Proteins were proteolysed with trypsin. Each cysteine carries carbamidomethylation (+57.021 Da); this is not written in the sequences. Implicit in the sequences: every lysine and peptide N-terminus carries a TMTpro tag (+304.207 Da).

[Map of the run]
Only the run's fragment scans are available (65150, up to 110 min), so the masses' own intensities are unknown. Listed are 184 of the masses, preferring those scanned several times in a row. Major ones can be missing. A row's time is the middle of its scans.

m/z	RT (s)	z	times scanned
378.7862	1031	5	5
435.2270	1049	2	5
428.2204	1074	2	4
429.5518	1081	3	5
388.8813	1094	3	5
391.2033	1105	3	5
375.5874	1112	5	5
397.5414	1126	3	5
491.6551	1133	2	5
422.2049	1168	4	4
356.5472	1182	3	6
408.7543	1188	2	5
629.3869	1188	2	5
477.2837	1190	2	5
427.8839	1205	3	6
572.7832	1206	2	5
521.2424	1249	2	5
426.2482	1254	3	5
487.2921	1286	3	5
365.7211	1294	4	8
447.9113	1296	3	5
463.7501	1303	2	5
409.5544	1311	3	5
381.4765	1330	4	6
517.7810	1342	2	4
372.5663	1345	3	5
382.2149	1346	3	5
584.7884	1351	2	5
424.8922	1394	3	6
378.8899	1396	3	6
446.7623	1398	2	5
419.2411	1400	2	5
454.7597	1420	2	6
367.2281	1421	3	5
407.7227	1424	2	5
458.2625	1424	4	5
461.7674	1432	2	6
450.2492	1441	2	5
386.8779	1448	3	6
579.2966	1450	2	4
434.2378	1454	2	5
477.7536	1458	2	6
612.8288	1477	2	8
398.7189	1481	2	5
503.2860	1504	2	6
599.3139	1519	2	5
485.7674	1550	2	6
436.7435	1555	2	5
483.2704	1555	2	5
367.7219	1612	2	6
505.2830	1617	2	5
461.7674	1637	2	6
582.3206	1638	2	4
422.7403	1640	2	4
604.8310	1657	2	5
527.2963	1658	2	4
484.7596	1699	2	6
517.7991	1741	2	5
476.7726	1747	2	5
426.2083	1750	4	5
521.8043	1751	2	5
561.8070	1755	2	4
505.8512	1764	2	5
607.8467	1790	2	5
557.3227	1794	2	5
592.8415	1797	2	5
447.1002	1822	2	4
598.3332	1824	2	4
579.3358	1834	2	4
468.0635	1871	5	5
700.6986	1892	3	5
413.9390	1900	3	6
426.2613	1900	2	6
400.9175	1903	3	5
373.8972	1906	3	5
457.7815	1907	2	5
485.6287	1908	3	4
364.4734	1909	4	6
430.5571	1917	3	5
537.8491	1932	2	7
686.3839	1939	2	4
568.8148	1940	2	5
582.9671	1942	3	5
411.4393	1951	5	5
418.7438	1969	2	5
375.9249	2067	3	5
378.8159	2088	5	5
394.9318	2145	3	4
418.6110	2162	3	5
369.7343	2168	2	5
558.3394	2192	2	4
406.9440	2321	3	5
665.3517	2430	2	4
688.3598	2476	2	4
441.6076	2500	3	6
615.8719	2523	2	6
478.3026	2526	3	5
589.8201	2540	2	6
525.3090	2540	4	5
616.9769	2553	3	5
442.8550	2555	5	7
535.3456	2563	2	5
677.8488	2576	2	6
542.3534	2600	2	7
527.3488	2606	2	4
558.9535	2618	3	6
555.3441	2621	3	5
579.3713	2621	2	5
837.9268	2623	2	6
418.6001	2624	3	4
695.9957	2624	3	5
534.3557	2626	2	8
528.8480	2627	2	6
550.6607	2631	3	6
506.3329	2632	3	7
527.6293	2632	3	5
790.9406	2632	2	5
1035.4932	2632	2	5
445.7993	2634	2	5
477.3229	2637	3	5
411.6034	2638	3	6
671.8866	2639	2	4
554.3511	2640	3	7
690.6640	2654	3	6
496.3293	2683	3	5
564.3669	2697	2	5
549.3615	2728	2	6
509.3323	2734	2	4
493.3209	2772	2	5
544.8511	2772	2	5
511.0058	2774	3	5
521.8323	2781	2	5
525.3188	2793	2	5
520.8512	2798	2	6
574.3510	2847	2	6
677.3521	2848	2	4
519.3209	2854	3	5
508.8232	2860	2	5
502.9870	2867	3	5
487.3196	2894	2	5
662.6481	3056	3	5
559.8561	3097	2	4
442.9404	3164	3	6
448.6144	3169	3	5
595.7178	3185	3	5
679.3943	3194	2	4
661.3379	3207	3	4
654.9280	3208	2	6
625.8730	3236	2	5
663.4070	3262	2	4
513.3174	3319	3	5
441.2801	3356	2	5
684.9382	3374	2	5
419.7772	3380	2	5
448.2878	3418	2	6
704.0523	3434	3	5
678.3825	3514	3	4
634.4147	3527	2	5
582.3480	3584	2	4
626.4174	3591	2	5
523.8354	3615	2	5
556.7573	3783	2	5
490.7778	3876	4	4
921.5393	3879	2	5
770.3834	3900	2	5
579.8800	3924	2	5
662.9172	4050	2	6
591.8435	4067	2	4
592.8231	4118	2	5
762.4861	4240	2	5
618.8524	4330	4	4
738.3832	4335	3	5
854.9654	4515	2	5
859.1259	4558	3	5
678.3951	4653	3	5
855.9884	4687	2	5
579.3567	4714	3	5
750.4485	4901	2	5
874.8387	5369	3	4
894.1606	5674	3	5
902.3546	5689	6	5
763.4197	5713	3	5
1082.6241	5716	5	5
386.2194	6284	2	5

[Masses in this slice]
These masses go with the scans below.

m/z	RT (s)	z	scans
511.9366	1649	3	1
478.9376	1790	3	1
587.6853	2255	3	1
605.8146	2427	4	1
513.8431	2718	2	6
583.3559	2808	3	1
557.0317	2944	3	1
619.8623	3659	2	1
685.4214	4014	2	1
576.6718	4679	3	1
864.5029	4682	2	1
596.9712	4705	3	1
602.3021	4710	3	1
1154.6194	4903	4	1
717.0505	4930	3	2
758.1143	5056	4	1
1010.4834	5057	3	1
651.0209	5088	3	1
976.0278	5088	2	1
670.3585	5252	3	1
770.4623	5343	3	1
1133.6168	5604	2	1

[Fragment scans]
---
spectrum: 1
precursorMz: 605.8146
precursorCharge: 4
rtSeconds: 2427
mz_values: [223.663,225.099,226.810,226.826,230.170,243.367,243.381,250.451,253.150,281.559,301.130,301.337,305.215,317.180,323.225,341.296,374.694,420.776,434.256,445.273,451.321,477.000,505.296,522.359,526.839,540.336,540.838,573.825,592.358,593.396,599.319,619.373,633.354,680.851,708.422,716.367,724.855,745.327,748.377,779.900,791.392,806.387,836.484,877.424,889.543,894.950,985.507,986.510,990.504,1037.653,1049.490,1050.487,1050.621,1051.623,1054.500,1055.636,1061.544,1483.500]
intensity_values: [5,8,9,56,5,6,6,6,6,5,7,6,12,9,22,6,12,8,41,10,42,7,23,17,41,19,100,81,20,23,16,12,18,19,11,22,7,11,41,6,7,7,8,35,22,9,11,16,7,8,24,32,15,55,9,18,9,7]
Fragment assignments:
451.321: y1 +K
522.359: y2 +A
593.396: y3 +A
434.256: b1 +E
505.296: b2 +A
633.354: b3 +Q
748.377: b4 +D
877.424: b5 +E
990.504: b6 +L
1061.544: b7 +A
724.855: b10++ +YHS
305.215: whole tag
First choice: EAQDELAYHSHQNAAK (99%)

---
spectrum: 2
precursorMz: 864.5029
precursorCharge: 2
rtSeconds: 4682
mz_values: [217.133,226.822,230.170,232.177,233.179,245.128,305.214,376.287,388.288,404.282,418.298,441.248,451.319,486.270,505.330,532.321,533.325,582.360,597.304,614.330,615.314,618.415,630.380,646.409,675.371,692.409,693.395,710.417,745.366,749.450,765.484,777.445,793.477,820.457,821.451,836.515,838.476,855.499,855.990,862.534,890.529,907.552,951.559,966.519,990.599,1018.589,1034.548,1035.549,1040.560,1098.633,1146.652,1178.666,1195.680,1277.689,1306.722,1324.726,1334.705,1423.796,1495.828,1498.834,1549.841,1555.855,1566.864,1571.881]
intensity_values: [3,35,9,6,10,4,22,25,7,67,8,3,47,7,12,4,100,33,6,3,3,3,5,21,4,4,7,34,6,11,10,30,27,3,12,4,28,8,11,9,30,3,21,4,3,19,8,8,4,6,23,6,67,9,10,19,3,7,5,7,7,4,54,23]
Fragment assignments:
451.319: y1 +K
582.360: y2 +M
710.417: y3 +Q
838.476: y4 +Q
951.559: y5 +L
1098.633: y6 +F
1195.680: y7 +P
1324.726: y8 +E
404.282: b1 +V
533.325: b2 +E
630.380: b3 +P
777.445: b4 +F
890.529: b5 +L
1018.589: b6 +Q
1146.652: b7 +Q
1277.689: b8 +M
692.409: y3-H2O
693.395: y3-NH3
821.451: y4-NH3
1306.722: y8-H2O
376.287: a1
505.330: a2
749.450: a4
862.534: a5
990.599: a6
855.499: precursor-H2O++
855.990: precursor-NH3++
217.133: PF-CO internal
245.128: PF internal
486.270: PFLQ internal
614.330: PFLQQ internal
745.366: PFLQQM internal
305.214: whole tag
First choice: VEPFLQQMK (99%)

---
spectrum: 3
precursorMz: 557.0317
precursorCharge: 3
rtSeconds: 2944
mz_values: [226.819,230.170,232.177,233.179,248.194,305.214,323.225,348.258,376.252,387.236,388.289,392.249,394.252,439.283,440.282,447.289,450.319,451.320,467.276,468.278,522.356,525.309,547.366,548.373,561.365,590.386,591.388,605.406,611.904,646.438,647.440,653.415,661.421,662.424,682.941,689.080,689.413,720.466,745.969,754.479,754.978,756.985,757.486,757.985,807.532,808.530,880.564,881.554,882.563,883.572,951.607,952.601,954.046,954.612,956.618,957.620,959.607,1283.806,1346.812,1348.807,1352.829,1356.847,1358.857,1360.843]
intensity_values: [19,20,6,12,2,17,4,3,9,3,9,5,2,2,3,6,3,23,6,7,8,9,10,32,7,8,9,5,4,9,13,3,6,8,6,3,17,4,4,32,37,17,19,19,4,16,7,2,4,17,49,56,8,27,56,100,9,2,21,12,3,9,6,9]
Fragment assignments:
451.320: y1 +K
548.373: y2 +P
611.904: y5++ +LEK
376.252: b1 +A
447.289: b2 +A
689.413: b4 +LE
561.365: b5++ +K
348.258: a1
661.421: a4
305.214: whole tag
First choice: AALEKPK (90%)

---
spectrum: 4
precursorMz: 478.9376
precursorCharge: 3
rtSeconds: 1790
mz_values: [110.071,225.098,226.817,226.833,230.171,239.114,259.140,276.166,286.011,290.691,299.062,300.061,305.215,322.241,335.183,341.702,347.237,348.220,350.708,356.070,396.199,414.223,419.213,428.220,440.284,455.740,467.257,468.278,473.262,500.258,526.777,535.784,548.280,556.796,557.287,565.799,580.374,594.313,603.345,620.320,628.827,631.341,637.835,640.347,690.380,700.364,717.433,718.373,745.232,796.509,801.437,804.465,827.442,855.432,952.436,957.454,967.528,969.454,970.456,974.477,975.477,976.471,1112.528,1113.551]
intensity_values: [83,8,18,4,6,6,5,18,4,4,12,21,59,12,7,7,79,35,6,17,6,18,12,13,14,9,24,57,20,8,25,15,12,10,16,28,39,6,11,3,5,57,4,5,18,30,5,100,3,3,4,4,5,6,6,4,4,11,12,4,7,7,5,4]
Fragment assignments: no ion series assigned
First choice: none found

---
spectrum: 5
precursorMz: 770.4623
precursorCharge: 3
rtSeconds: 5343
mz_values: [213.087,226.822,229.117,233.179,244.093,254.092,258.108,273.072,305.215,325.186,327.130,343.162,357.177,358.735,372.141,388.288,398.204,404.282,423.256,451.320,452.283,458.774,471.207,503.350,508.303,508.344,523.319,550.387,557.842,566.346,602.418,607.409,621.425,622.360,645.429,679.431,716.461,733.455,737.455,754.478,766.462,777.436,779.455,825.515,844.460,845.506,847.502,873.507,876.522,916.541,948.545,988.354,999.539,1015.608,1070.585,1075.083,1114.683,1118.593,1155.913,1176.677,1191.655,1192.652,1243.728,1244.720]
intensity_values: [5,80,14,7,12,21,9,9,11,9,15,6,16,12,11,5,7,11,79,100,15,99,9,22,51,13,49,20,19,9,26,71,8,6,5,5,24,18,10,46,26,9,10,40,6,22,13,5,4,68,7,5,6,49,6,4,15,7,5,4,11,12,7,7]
Fragment assignments:
451.320: y1 +K
550.387: y2 +V
607.409: y3 +G
754.478: y4 +F
825.515: y5 +A
404.282: b1 +V
503.350: b2 +V
602.418: b3 +V
716.461: b4 +N
845.506: b5 +E
916.541: b6 +A
1015.608: b7 +V
1114.683: b8 +V
1243.728: b9 +E
737.455: y4-NH3
229.117: VE internal
244.093: NE internal
258.108: EQ internal
343.162: VNE internal
357.177: VEQ internal
305.215: whole tag
1244.720: b9 iso1
First choice: VVVNEAVVEQIAFGVK (99%)

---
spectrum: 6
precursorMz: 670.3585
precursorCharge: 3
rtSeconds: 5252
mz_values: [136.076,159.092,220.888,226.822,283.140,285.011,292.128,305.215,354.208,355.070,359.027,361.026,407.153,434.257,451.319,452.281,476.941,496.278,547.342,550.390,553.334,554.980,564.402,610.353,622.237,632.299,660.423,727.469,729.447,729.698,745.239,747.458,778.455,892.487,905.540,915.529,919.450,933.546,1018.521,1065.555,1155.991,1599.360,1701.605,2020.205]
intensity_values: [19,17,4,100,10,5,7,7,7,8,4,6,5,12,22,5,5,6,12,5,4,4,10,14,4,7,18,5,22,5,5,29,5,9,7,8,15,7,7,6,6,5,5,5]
Fragment assignments:
632.299: y5
919.450: y8 +SSI
1018.521: y9 +V
452.281: b1 +F
610.353: b3 +SA
778.455: b5 +PA
892.487: b6 +N
305.215: whole tag
First choice: FSAPANVVSSILNDDR (90%)

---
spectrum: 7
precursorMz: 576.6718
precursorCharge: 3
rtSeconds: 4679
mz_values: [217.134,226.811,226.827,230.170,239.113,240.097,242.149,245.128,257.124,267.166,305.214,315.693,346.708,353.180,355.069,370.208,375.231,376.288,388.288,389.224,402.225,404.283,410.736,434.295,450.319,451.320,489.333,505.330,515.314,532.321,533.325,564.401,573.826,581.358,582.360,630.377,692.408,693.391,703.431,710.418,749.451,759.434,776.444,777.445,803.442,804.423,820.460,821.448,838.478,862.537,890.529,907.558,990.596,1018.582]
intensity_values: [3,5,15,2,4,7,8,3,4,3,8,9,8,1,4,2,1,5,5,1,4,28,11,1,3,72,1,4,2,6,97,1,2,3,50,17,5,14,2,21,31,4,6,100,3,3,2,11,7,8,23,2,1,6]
The same neutral mass as scan 2, at another charge and at about the same time. Shared peaks include scan 2's b3, b4, b5, b6, y1, y2, y3 and y4.
Fragment assignments:
451.320: y1 +K
582.360: y2 +M
710.418: y3 +Q
838.478: y4 +Q
404.283: b1 +V
533.325: b2 +E
630.377: b3 +P
777.445: b4 +F
890.529: b5 +L
1018.582: b6 +Q
434.295: y1-NH3
692.408: y3-H2O
693.391: y3-NH3
820.460: y4-H2O
821.448: y4-NH3
515.314: b2-H2O
759.434: b4-H2O
376.288: a1
505.330: a2
749.451: a4
862.537: a5
990.596: a6
217.134: PF-CO internal
242.149: LQ internal
245.128: PF internal
257.124: QQ internal
370.208: LQQ internal
305.214: whole tag
First choice: VEPFLQQMK (99%)

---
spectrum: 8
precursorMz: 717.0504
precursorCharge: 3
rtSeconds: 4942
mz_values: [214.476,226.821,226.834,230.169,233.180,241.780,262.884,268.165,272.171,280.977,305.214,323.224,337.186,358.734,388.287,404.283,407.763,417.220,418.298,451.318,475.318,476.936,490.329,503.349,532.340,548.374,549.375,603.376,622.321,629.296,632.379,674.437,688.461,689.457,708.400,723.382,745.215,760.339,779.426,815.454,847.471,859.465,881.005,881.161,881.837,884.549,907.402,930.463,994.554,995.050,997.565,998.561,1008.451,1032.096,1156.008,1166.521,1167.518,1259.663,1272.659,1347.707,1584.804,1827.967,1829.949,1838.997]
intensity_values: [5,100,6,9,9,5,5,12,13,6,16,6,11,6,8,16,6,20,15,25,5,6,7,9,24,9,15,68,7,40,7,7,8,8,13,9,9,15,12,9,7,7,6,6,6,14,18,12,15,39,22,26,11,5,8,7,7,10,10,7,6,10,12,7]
Fragment assignments:
417.220: y3 +NQR
629.296: y5 +PN(+0.98)
760.339: y6 +M
907.402: y7 +F
1008.451: y8 +T
1166.521: y10 +SA
532.340: b2 +NL
603.376: b3 +A
884.549: b6 +IPA
1829.949: b15-NH3
268.165: PAV internal
305.214: whole tag
1167.518: y10 iso1
First choice: NLAIPAVSATFMPN(+0.98)NQR (95%)

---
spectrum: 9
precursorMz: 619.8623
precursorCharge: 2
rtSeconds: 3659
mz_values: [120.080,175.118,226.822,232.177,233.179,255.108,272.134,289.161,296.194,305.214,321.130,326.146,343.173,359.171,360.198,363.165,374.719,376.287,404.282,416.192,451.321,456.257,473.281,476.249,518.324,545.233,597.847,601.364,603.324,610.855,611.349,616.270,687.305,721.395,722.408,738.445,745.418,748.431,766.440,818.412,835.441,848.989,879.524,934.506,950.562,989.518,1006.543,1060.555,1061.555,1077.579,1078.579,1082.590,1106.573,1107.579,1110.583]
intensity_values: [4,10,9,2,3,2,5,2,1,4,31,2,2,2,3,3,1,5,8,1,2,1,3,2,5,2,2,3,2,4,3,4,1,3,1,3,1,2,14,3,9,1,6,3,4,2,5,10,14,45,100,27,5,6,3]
Fragment assignments:
175.118: y1 +R
289.161: y2 +N
360.198: y3 +A
473.281: y4 +L
721.395: y6 +TF
835.441: y7 +N
404.282: b1 +V
518.324: b2 +N
766.440: b4 +TF
879.524: b5 +L
950.562: b6 +A
272.134: y2-NH3
343.173: y3-NH3
456.257: y4-NH3
603.324: y5-NH3
818.412: y7-NH3
601.364: b3-H2O
748.431: b4-H2O
376.287: a1
738.445: a4
610.855: precursor-H2O++
611.349: precursor-NH3++
363.165: NTF internal
476.249: NTFL internal
120.080: imm(F)
305.214: whole tag
First choice: VNTFLANR (99%)

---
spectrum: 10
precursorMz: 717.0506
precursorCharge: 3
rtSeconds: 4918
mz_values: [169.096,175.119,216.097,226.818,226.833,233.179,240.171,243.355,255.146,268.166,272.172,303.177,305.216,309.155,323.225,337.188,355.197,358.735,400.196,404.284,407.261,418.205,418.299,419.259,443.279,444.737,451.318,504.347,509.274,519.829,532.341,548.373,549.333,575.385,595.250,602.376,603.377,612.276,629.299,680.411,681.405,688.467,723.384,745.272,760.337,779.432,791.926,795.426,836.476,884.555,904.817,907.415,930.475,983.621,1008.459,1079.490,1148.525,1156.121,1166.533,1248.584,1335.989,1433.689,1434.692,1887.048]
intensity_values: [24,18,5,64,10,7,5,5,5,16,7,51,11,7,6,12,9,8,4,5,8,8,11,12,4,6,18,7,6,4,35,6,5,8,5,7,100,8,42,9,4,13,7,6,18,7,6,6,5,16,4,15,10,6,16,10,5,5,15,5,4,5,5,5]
The same precursor as scan 8 and at about the same time. A modification may sit on another residue here, which would move the fragments between the two sites. Recurring here: scan 8's b2, b3, b6, y5, y6, y7, y8 and y10.
Fragment assignments:
175.119: y1 +R
303.177: y2 +Q
418.205: y3 +N(+0.98)
629.299: y5 +PN
760.337: y6 +M
907.415: y7 +F
1008.459: y8 +T
1079.490: y9 +A
1166.533: y10 +S
1433.689: y13 +PAV
419.259: b1 +N
532.341: b2 +L
603.377: b3 +A
884.555: b6 +IPA
983.621: b7 +V
400.196: y3-H2O
612.276: y5-NH3
1148.525: y10-H2O
1248.584: y11-NH3
504.347: a2
575.385: a3
169.096: PA internal
268.166: PAV internal
355.197: PAVS internal
305.216: whole tag
1434.692: y13 iso1
First choice: NLAIPAVSATFMPNN(+0.98)QR (95%)

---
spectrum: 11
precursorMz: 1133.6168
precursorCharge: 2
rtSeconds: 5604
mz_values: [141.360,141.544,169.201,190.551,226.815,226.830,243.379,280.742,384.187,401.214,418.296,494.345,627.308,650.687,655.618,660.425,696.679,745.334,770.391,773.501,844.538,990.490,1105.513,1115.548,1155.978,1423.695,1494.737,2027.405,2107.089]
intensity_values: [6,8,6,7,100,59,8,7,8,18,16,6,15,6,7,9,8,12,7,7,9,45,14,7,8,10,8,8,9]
Fragment assignments:
401.214: y3 +PER
627.308: y5 +PE
990.490: y8 +SYI
1105.513: y9 +D
418.296: b1 +I
660.425: b3 +LE
773.501: b4 +L
844.538: b5 +A
384.187: y3-NH3
First choice: ILELAGFLDSYIPEPER (99%)

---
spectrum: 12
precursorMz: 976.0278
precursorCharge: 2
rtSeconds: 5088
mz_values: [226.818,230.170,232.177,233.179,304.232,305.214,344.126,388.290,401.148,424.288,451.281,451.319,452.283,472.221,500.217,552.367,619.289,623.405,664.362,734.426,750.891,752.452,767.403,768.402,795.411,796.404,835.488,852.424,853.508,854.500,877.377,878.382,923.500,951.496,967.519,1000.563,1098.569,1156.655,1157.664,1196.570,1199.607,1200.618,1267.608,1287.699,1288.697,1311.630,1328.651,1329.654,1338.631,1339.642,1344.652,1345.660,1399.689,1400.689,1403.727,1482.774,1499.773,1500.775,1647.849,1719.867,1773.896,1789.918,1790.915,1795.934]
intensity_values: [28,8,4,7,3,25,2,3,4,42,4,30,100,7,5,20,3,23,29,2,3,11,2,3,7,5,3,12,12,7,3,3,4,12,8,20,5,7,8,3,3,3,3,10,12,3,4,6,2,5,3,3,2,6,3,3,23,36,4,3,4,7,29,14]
Fragment assignments:
451.319: y1 +K
552.367: y2 +T
623.405: y3 +A
752.452: y4 +E
1000.563: y6 +FT
1156.655: y8 +GV
1287.699: y9 +M
1499.773: y11 +PD
452.283: b1 +F
664.362: b3 +PD
795.411: b4 +M
852.424: b5 +G
951.496: b6 +V
1098.569: b7 +F
1199.607: b8 +T
1328.651: b9 +E
1399.689: b10 +A
835.488: y5-H2O
424.288: a1
767.403: a4
923.500: a6
967.519: precursor-NH3++
344.126: PDM internal
401.148: PDMG internal
500.217: PDMGV internal
305.214: whole tag
1157.664: y8 iso1
1200.618: b8 iso1
1288.697: y9 iso1
1329.654: b9 iso1
1500.775: y11 iso1
First choice: FPDMGVFTEATK (99%)

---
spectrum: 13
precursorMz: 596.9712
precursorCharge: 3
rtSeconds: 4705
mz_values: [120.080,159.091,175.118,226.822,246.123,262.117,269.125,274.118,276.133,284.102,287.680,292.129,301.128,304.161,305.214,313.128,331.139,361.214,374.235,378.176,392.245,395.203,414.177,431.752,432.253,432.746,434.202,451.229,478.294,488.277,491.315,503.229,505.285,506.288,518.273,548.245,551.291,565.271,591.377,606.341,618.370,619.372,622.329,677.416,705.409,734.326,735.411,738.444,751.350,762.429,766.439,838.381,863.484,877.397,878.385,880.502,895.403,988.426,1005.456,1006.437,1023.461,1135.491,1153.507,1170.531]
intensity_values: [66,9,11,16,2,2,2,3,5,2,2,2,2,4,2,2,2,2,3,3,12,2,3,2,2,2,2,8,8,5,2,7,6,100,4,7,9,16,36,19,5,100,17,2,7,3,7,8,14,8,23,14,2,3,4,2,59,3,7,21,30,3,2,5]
Fragment assignments:
175.118: y1 +R
304.161: y2 +E
451.229: y3 +F
565.271: y4 +N
751.350: y5 +W
838.381: y6 +S
895.403: y7 +G
1023.461: y8 +Q
1170.531: y9 +F
392.245: b1 +S
506.288: b2 +N
619.372: b3 +L
766.439: b4 +F
434.202: y3-NH3
548.245: y4-NH3
734.326: y5-NH3
877.397: y7-H2O
878.385: y7-NH3
1005.456: y8-H2O
1006.437: y8-NH3
503.229: y8-H2O++
1153.507: y9-NH3
488.277: b2-H2O
478.294: a2
591.377: a3
738.444: a4
246.123: SW-CO internal
262.117: NF internal
274.118: SW internal
276.133: FQ internal
301.128: WN internal
313.128: GSW-H2O internal
331.139: GSW internal
120.080: imm(F)
159.091: imm(W)
305.214: whole tag
First choice: SNLFQGSWNFER (99%)

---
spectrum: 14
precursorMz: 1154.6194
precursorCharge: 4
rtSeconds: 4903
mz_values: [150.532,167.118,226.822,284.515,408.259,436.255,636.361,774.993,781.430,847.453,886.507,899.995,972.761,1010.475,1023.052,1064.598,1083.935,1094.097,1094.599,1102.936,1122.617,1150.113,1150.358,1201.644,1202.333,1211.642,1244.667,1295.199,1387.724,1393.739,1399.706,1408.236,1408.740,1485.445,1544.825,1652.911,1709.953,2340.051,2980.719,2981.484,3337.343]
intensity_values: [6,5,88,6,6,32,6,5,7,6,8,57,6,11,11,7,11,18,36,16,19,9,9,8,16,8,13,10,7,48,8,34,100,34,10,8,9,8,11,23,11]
Fragment assignments:
1211.642: y10
781.430: y13++ +PPR
1023.052: y18++
1094.097: y20++ +AA
1244.667: y23++ +SVD
1408.236: y26++ +PMV
1652.911: y28++ +GK
436.255: b1 +M
1010.475: b7
899.995: b12++
1544.825: y13-NH3
1399.706: y26-NH3++
408.259: a1
1094.599: y20++ iso1
1408.740: y26++ iso1
First choice: MPSSTSDSVLGKPMVSVDAAPAIAMPPRPYVPPVQQQR isolated at M+2 (60%)

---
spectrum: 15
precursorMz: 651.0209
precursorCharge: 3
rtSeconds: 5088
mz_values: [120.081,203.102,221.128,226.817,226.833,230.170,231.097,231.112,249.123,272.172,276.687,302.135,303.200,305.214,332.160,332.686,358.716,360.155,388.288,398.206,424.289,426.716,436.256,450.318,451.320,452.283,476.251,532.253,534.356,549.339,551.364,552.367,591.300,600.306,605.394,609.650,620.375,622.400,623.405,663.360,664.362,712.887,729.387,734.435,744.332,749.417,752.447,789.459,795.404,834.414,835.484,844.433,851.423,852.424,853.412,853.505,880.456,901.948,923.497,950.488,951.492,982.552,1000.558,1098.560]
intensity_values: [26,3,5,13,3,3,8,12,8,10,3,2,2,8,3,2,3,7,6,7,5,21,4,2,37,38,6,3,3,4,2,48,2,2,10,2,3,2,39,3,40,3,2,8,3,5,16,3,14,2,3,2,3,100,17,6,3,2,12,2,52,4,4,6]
Same neutral mass as scan 12, at another charge and at about the same time. Shared peaks include scan 12's b5, b6, b7, y1, y2, y3, y4 and y6.
Fragment assignments:
451.320: y1 +K
552.367: y2 +T
276.687: y2++
623.405: y3 +A
752.447: y4 +E
1000.558: y6 +FT
452.283: b1 +F
549.339: b2 +P
664.362: b3 +D
795.404: b4 +M
852.424: b5 +G
951.492: b6 +V
1098.560: b7 +F
534.356: y2-H2O
605.394: y3-H2O
303.200: y3-H2O++
734.435: y4-H2O
835.484: y5-H2O
982.552: y6-H2O
834.414: b5-H2O
424.289: a1
923.497: a6
203.102: TE-CO internal
221.128: FT-CO internal
231.097: TE internal
231.112: FT-H2O internal
249.123: FT internal
302.135: TEA internal
120.081: imm(F)
305.214: whole tag
First choice: FPDMGVFTEATK (99%)

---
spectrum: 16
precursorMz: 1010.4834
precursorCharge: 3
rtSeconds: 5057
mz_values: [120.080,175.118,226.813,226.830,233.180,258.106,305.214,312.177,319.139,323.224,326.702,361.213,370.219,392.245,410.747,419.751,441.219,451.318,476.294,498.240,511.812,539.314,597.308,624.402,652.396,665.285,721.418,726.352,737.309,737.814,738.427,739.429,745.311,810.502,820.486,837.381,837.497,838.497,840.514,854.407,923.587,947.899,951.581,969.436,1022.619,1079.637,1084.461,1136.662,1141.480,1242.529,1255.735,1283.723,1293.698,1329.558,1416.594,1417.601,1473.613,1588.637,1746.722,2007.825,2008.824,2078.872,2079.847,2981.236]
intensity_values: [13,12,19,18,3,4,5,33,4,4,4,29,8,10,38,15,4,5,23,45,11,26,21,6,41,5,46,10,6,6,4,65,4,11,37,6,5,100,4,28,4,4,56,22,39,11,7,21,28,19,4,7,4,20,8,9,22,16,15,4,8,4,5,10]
Fragment assignments:
175.118: y1 +R
312.177: y2 +H
441.219: y3 +E
498.240: y4 +G
597.308: y5 +V
726.352: y6 +E
854.407: y7 +Q
969.436: y8 +D
1084.461: y9 +D
1141.480: y10 +G
1242.529: y11 +T
1329.558: y12 +S
665.285: y12++
1416.594: y13 +S
1473.613: y14 +G
737.309: y14++
1588.637: y15 +D
1746.722: y17 +GT
2007.825: y20 +GGF
2078.872: y21 +A
392.245: b1 +S
539.314: b2 +F
652.396: b3 +I
739.429: b4 +S
838.497: b5 +V
951.581: b6 +I
1022.619: b7 +A
1079.637: b8 +G
1136.662: b9 +G
1283.723: b10 +F
837.381: y7-NH3
721.418: b4-H2O
820.486: b5-H2O
624.402: a3
810.502: a5
923.587: a6
1255.735: a10
258.106: QE internal
319.139: GGFG internal
120.080: imm(F)
305.214: whole tag
737.814: y14++ iso1
1417.601: y13 iso1
2008.824: y20 iso1
First choice: SFISVIAGGFGTDGSSTGDDQEVGEHR (99%)

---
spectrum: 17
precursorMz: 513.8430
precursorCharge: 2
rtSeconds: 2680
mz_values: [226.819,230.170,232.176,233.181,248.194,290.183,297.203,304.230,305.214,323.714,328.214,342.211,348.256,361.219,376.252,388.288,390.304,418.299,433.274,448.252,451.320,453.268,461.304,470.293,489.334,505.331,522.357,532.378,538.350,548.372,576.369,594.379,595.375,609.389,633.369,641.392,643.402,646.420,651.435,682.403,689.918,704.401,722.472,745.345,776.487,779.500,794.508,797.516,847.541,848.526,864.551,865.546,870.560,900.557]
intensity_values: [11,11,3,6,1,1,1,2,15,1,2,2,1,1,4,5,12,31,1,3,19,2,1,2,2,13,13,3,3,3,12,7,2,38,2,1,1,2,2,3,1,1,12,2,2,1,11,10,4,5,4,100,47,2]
Fragment assignments: no ion series assigned
First choice: no confident match

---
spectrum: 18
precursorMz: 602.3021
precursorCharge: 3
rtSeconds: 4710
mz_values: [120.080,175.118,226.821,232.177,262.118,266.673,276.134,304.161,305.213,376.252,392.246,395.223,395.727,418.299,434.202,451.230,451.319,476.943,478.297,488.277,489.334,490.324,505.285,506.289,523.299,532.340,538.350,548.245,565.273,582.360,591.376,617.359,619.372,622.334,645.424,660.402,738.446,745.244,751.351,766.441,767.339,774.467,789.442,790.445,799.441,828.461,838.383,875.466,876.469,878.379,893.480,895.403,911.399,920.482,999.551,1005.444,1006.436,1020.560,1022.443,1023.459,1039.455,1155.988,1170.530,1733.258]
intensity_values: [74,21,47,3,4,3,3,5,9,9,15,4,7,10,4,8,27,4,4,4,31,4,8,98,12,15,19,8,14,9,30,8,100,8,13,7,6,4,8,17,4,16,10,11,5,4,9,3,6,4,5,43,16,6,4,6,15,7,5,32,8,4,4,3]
Fragment assignments: no ion series assigned
First choice: unknown

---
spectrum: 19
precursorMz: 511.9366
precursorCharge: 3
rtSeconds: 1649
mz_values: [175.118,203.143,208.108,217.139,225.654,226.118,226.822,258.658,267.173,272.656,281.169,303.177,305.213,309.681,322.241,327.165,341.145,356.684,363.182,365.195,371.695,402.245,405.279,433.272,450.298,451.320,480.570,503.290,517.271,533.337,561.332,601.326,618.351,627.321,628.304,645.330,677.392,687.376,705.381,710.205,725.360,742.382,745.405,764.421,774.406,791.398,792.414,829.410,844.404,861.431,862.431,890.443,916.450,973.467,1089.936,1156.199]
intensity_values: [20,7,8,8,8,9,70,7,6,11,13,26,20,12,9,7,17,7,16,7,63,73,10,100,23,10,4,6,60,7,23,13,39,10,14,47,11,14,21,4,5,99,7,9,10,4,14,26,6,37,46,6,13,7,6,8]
Fragment assignments:
175.118: y1 +R
303.177: y3 +GA
402.245: y4 +V
517.271: y5 +D
645.330: y6 +Q
742.382: y7 +P
371.695: y7++
829.410: y8 +S
916.450: y9 +S
973.467: y10 +G
433.272: b1 +Q
561.332: b2 +Q
618.351: b3 +G
705.381: b4 +S
792.414: b5 +S
627.321: y6-H2O
628.304: y6-NH3
725.360: y7-NH3
363.182: y7-NH3++
601.326: b3-NH3
687.376: b4-H2O
774.406: b5-H2O
405.279: a1
533.337: a2
677.392: a4
764.421: a5
226.118: PQ internal
341.145: PQD internal
305.213: whole tag
First choice: QQGSSPQDVGAR (99%)

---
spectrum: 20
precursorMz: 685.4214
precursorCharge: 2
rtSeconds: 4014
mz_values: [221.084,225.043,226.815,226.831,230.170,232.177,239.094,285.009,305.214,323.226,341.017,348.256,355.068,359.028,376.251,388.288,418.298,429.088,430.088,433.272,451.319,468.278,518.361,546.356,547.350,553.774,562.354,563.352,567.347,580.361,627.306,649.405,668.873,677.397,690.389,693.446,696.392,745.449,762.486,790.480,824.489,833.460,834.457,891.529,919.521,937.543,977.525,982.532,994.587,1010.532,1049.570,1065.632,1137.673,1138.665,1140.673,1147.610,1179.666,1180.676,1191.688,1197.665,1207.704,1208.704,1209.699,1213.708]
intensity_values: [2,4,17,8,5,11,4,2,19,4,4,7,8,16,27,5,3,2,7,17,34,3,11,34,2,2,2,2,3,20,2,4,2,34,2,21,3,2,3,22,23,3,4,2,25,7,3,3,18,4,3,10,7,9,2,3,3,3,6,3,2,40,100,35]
Fragment assignments:
451.319: y1 +K
580.361: y2 +E
693.446: y3 +L
824.489: y4 +M
994.587: y6 +GL
376.251: b1 +A
433.272: b2 +G
546.356: b3 +L
677.397: b4 +M
790.480: b5 +L
919.521: b6 +E
562.354: y2-H2O
348.256: a1
518.361: a3
649.405: a4
762.486: a5
891.529: a6
305.214: whole tag
First choice: AGLMLEK (99%)

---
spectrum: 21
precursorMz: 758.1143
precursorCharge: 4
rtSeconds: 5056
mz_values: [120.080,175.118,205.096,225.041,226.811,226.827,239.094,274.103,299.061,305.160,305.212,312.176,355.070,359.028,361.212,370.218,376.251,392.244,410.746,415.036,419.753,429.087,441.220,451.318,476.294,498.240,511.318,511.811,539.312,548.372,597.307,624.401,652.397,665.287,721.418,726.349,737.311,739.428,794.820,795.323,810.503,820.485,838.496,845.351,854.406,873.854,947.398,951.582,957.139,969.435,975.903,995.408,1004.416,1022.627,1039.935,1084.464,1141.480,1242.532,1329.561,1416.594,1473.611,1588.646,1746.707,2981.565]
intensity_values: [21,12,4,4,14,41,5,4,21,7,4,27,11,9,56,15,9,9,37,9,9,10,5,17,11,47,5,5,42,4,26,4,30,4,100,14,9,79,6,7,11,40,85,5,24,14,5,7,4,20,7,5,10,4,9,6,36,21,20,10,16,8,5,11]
Same neutral mass as scan 16, at another charge and at about the same time. Shared peaks include that scan's y11, y12, y12++, y13, y14, y14++, y15 and y17.
Fragment assignments:
175.118: y1 +R
312.176: y2 +H
441.220: y3 +E
498.240: y4 +G
597.307: y5 +V
726.349: y6 +E
854.406: y7 +Q
969.435: y8 +D
1084.464: y9 +D
1141.480: y10 +G
1242.532: y11 +T
1329.561: y12 +S
665.287: y12++
1416.594: y13 +S
1473.611: y14 +G
737.311: y14++
1588.646: y15 +D
794.820: y15++
845.351: y16++ +T
1746.707: y17 +G
873.854: y17++
947.398: y18++ +F
975.903: y19++ +G
1004.416: y20++ +G
1039.935: y21++ +A
392.244: b1 +S
539.312: b2 +F
652.397: b3 +I
739.428: b4 +S
838.496: b5 +V
951.582: b6 +I
1022.627: b7 +A
995.408: y20-H2O++
721.418: b4-H2O
820.485: b5-H2O
511.318: a2
624.401: a3
810.503: a5
205.096: GF internal
274.103: GTD internal
120.080: imm(F)
305.212: whole tag
795.323: y15++ iso1
First choice: SFISVIAGGFGTDGSSTGDDQEVGEHR (99%)

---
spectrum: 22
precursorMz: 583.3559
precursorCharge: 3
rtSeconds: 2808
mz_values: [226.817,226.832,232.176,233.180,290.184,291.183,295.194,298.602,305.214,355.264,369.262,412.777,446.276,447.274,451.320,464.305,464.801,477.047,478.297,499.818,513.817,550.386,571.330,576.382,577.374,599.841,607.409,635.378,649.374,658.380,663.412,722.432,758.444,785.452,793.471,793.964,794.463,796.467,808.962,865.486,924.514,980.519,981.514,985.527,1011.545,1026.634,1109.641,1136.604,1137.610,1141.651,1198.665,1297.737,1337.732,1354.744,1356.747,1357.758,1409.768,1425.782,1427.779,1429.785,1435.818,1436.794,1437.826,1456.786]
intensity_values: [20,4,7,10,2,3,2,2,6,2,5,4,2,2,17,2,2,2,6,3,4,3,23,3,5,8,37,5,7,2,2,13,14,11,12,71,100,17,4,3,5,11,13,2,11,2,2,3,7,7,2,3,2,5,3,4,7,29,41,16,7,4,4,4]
Fragment assignments:
451.320: y1 +K
550.386: y2 +V
607.409: y3 +G
722.432: y4 +D
793.471: y5 +A
924.514: y6 +M
1011.545: y7 +S
369.262: b1++ +K
412.777: b2++ +S
478.297: b3++ +M
1026.634: b4 +A
513.817: b4++
1141.651: b5 +D
571.330: b5++
1198.665: b6 +G
599.841: b6++
1297.737: b7 +V
649.374: b7++
305.214: whole tag
First choice: KSMADGVK (99%)

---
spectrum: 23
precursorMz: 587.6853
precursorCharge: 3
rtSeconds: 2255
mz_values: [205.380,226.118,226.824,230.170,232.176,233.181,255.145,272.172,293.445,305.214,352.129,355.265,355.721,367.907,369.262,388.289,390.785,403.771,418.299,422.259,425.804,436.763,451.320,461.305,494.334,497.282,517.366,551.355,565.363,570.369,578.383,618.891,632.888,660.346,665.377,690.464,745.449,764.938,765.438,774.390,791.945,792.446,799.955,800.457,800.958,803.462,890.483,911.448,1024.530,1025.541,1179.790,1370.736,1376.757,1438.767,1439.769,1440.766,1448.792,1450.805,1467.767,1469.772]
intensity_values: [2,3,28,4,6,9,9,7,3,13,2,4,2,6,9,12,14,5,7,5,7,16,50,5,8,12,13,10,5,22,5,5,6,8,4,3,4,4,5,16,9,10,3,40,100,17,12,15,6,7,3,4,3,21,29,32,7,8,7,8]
Fragment assignments:
272.172: y2 +PR
497.282: y4 +PQ
660.346: y5 +Y
774.390: y6 +N
911.448: y7 +H
1024.530: y8 +L
369.262: b1++ +K
425.804: b2++ +L
494.334: b3++ +H
551.355: b4++ +N
632.888: b5++ +Y
745.449: b7++ +PQ
255.145: y2-NH3
305.214: whole tag
1025.541: y8 iso1
First choice: KLHNYPQPR (99%)

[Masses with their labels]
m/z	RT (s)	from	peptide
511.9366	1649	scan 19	QQGSSPQDVGAR
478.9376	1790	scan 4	unlabelled
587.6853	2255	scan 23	KLHNYPQPR
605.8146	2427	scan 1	EAQDELAYHSHQNAAK
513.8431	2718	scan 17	unlabelled
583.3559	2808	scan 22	KSMADGVK
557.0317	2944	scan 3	AALEKPK
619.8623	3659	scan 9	VNTFLANR
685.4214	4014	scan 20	AGLMLEK
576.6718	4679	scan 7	VEPFLQQMK
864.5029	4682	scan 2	VEPFLQQMK
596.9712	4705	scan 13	SNLFQGSWNFER
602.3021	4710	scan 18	unlabelled
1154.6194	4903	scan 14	MPSSTSDSVLGKPMVSVDAAPAIAMPPRPYVPPVQQQR isolated at M+2 (uncertain)
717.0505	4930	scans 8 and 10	NLAIPAVSATFMPNN(+0.98)QR
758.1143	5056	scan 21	SFISVIAGGFGTDGSSTGDDQEVGEHR
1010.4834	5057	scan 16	SFISVIAGGFGTDGSSTGDDQEVGEHR
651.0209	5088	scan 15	FPDMGVFTEATK
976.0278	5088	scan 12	FPDMGVFTEATK
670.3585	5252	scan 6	FSAPANVVSSILNDDR
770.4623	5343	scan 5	VVVNEAVVEQIAFGVK
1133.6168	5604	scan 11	ILELAGFLDSYIPEPER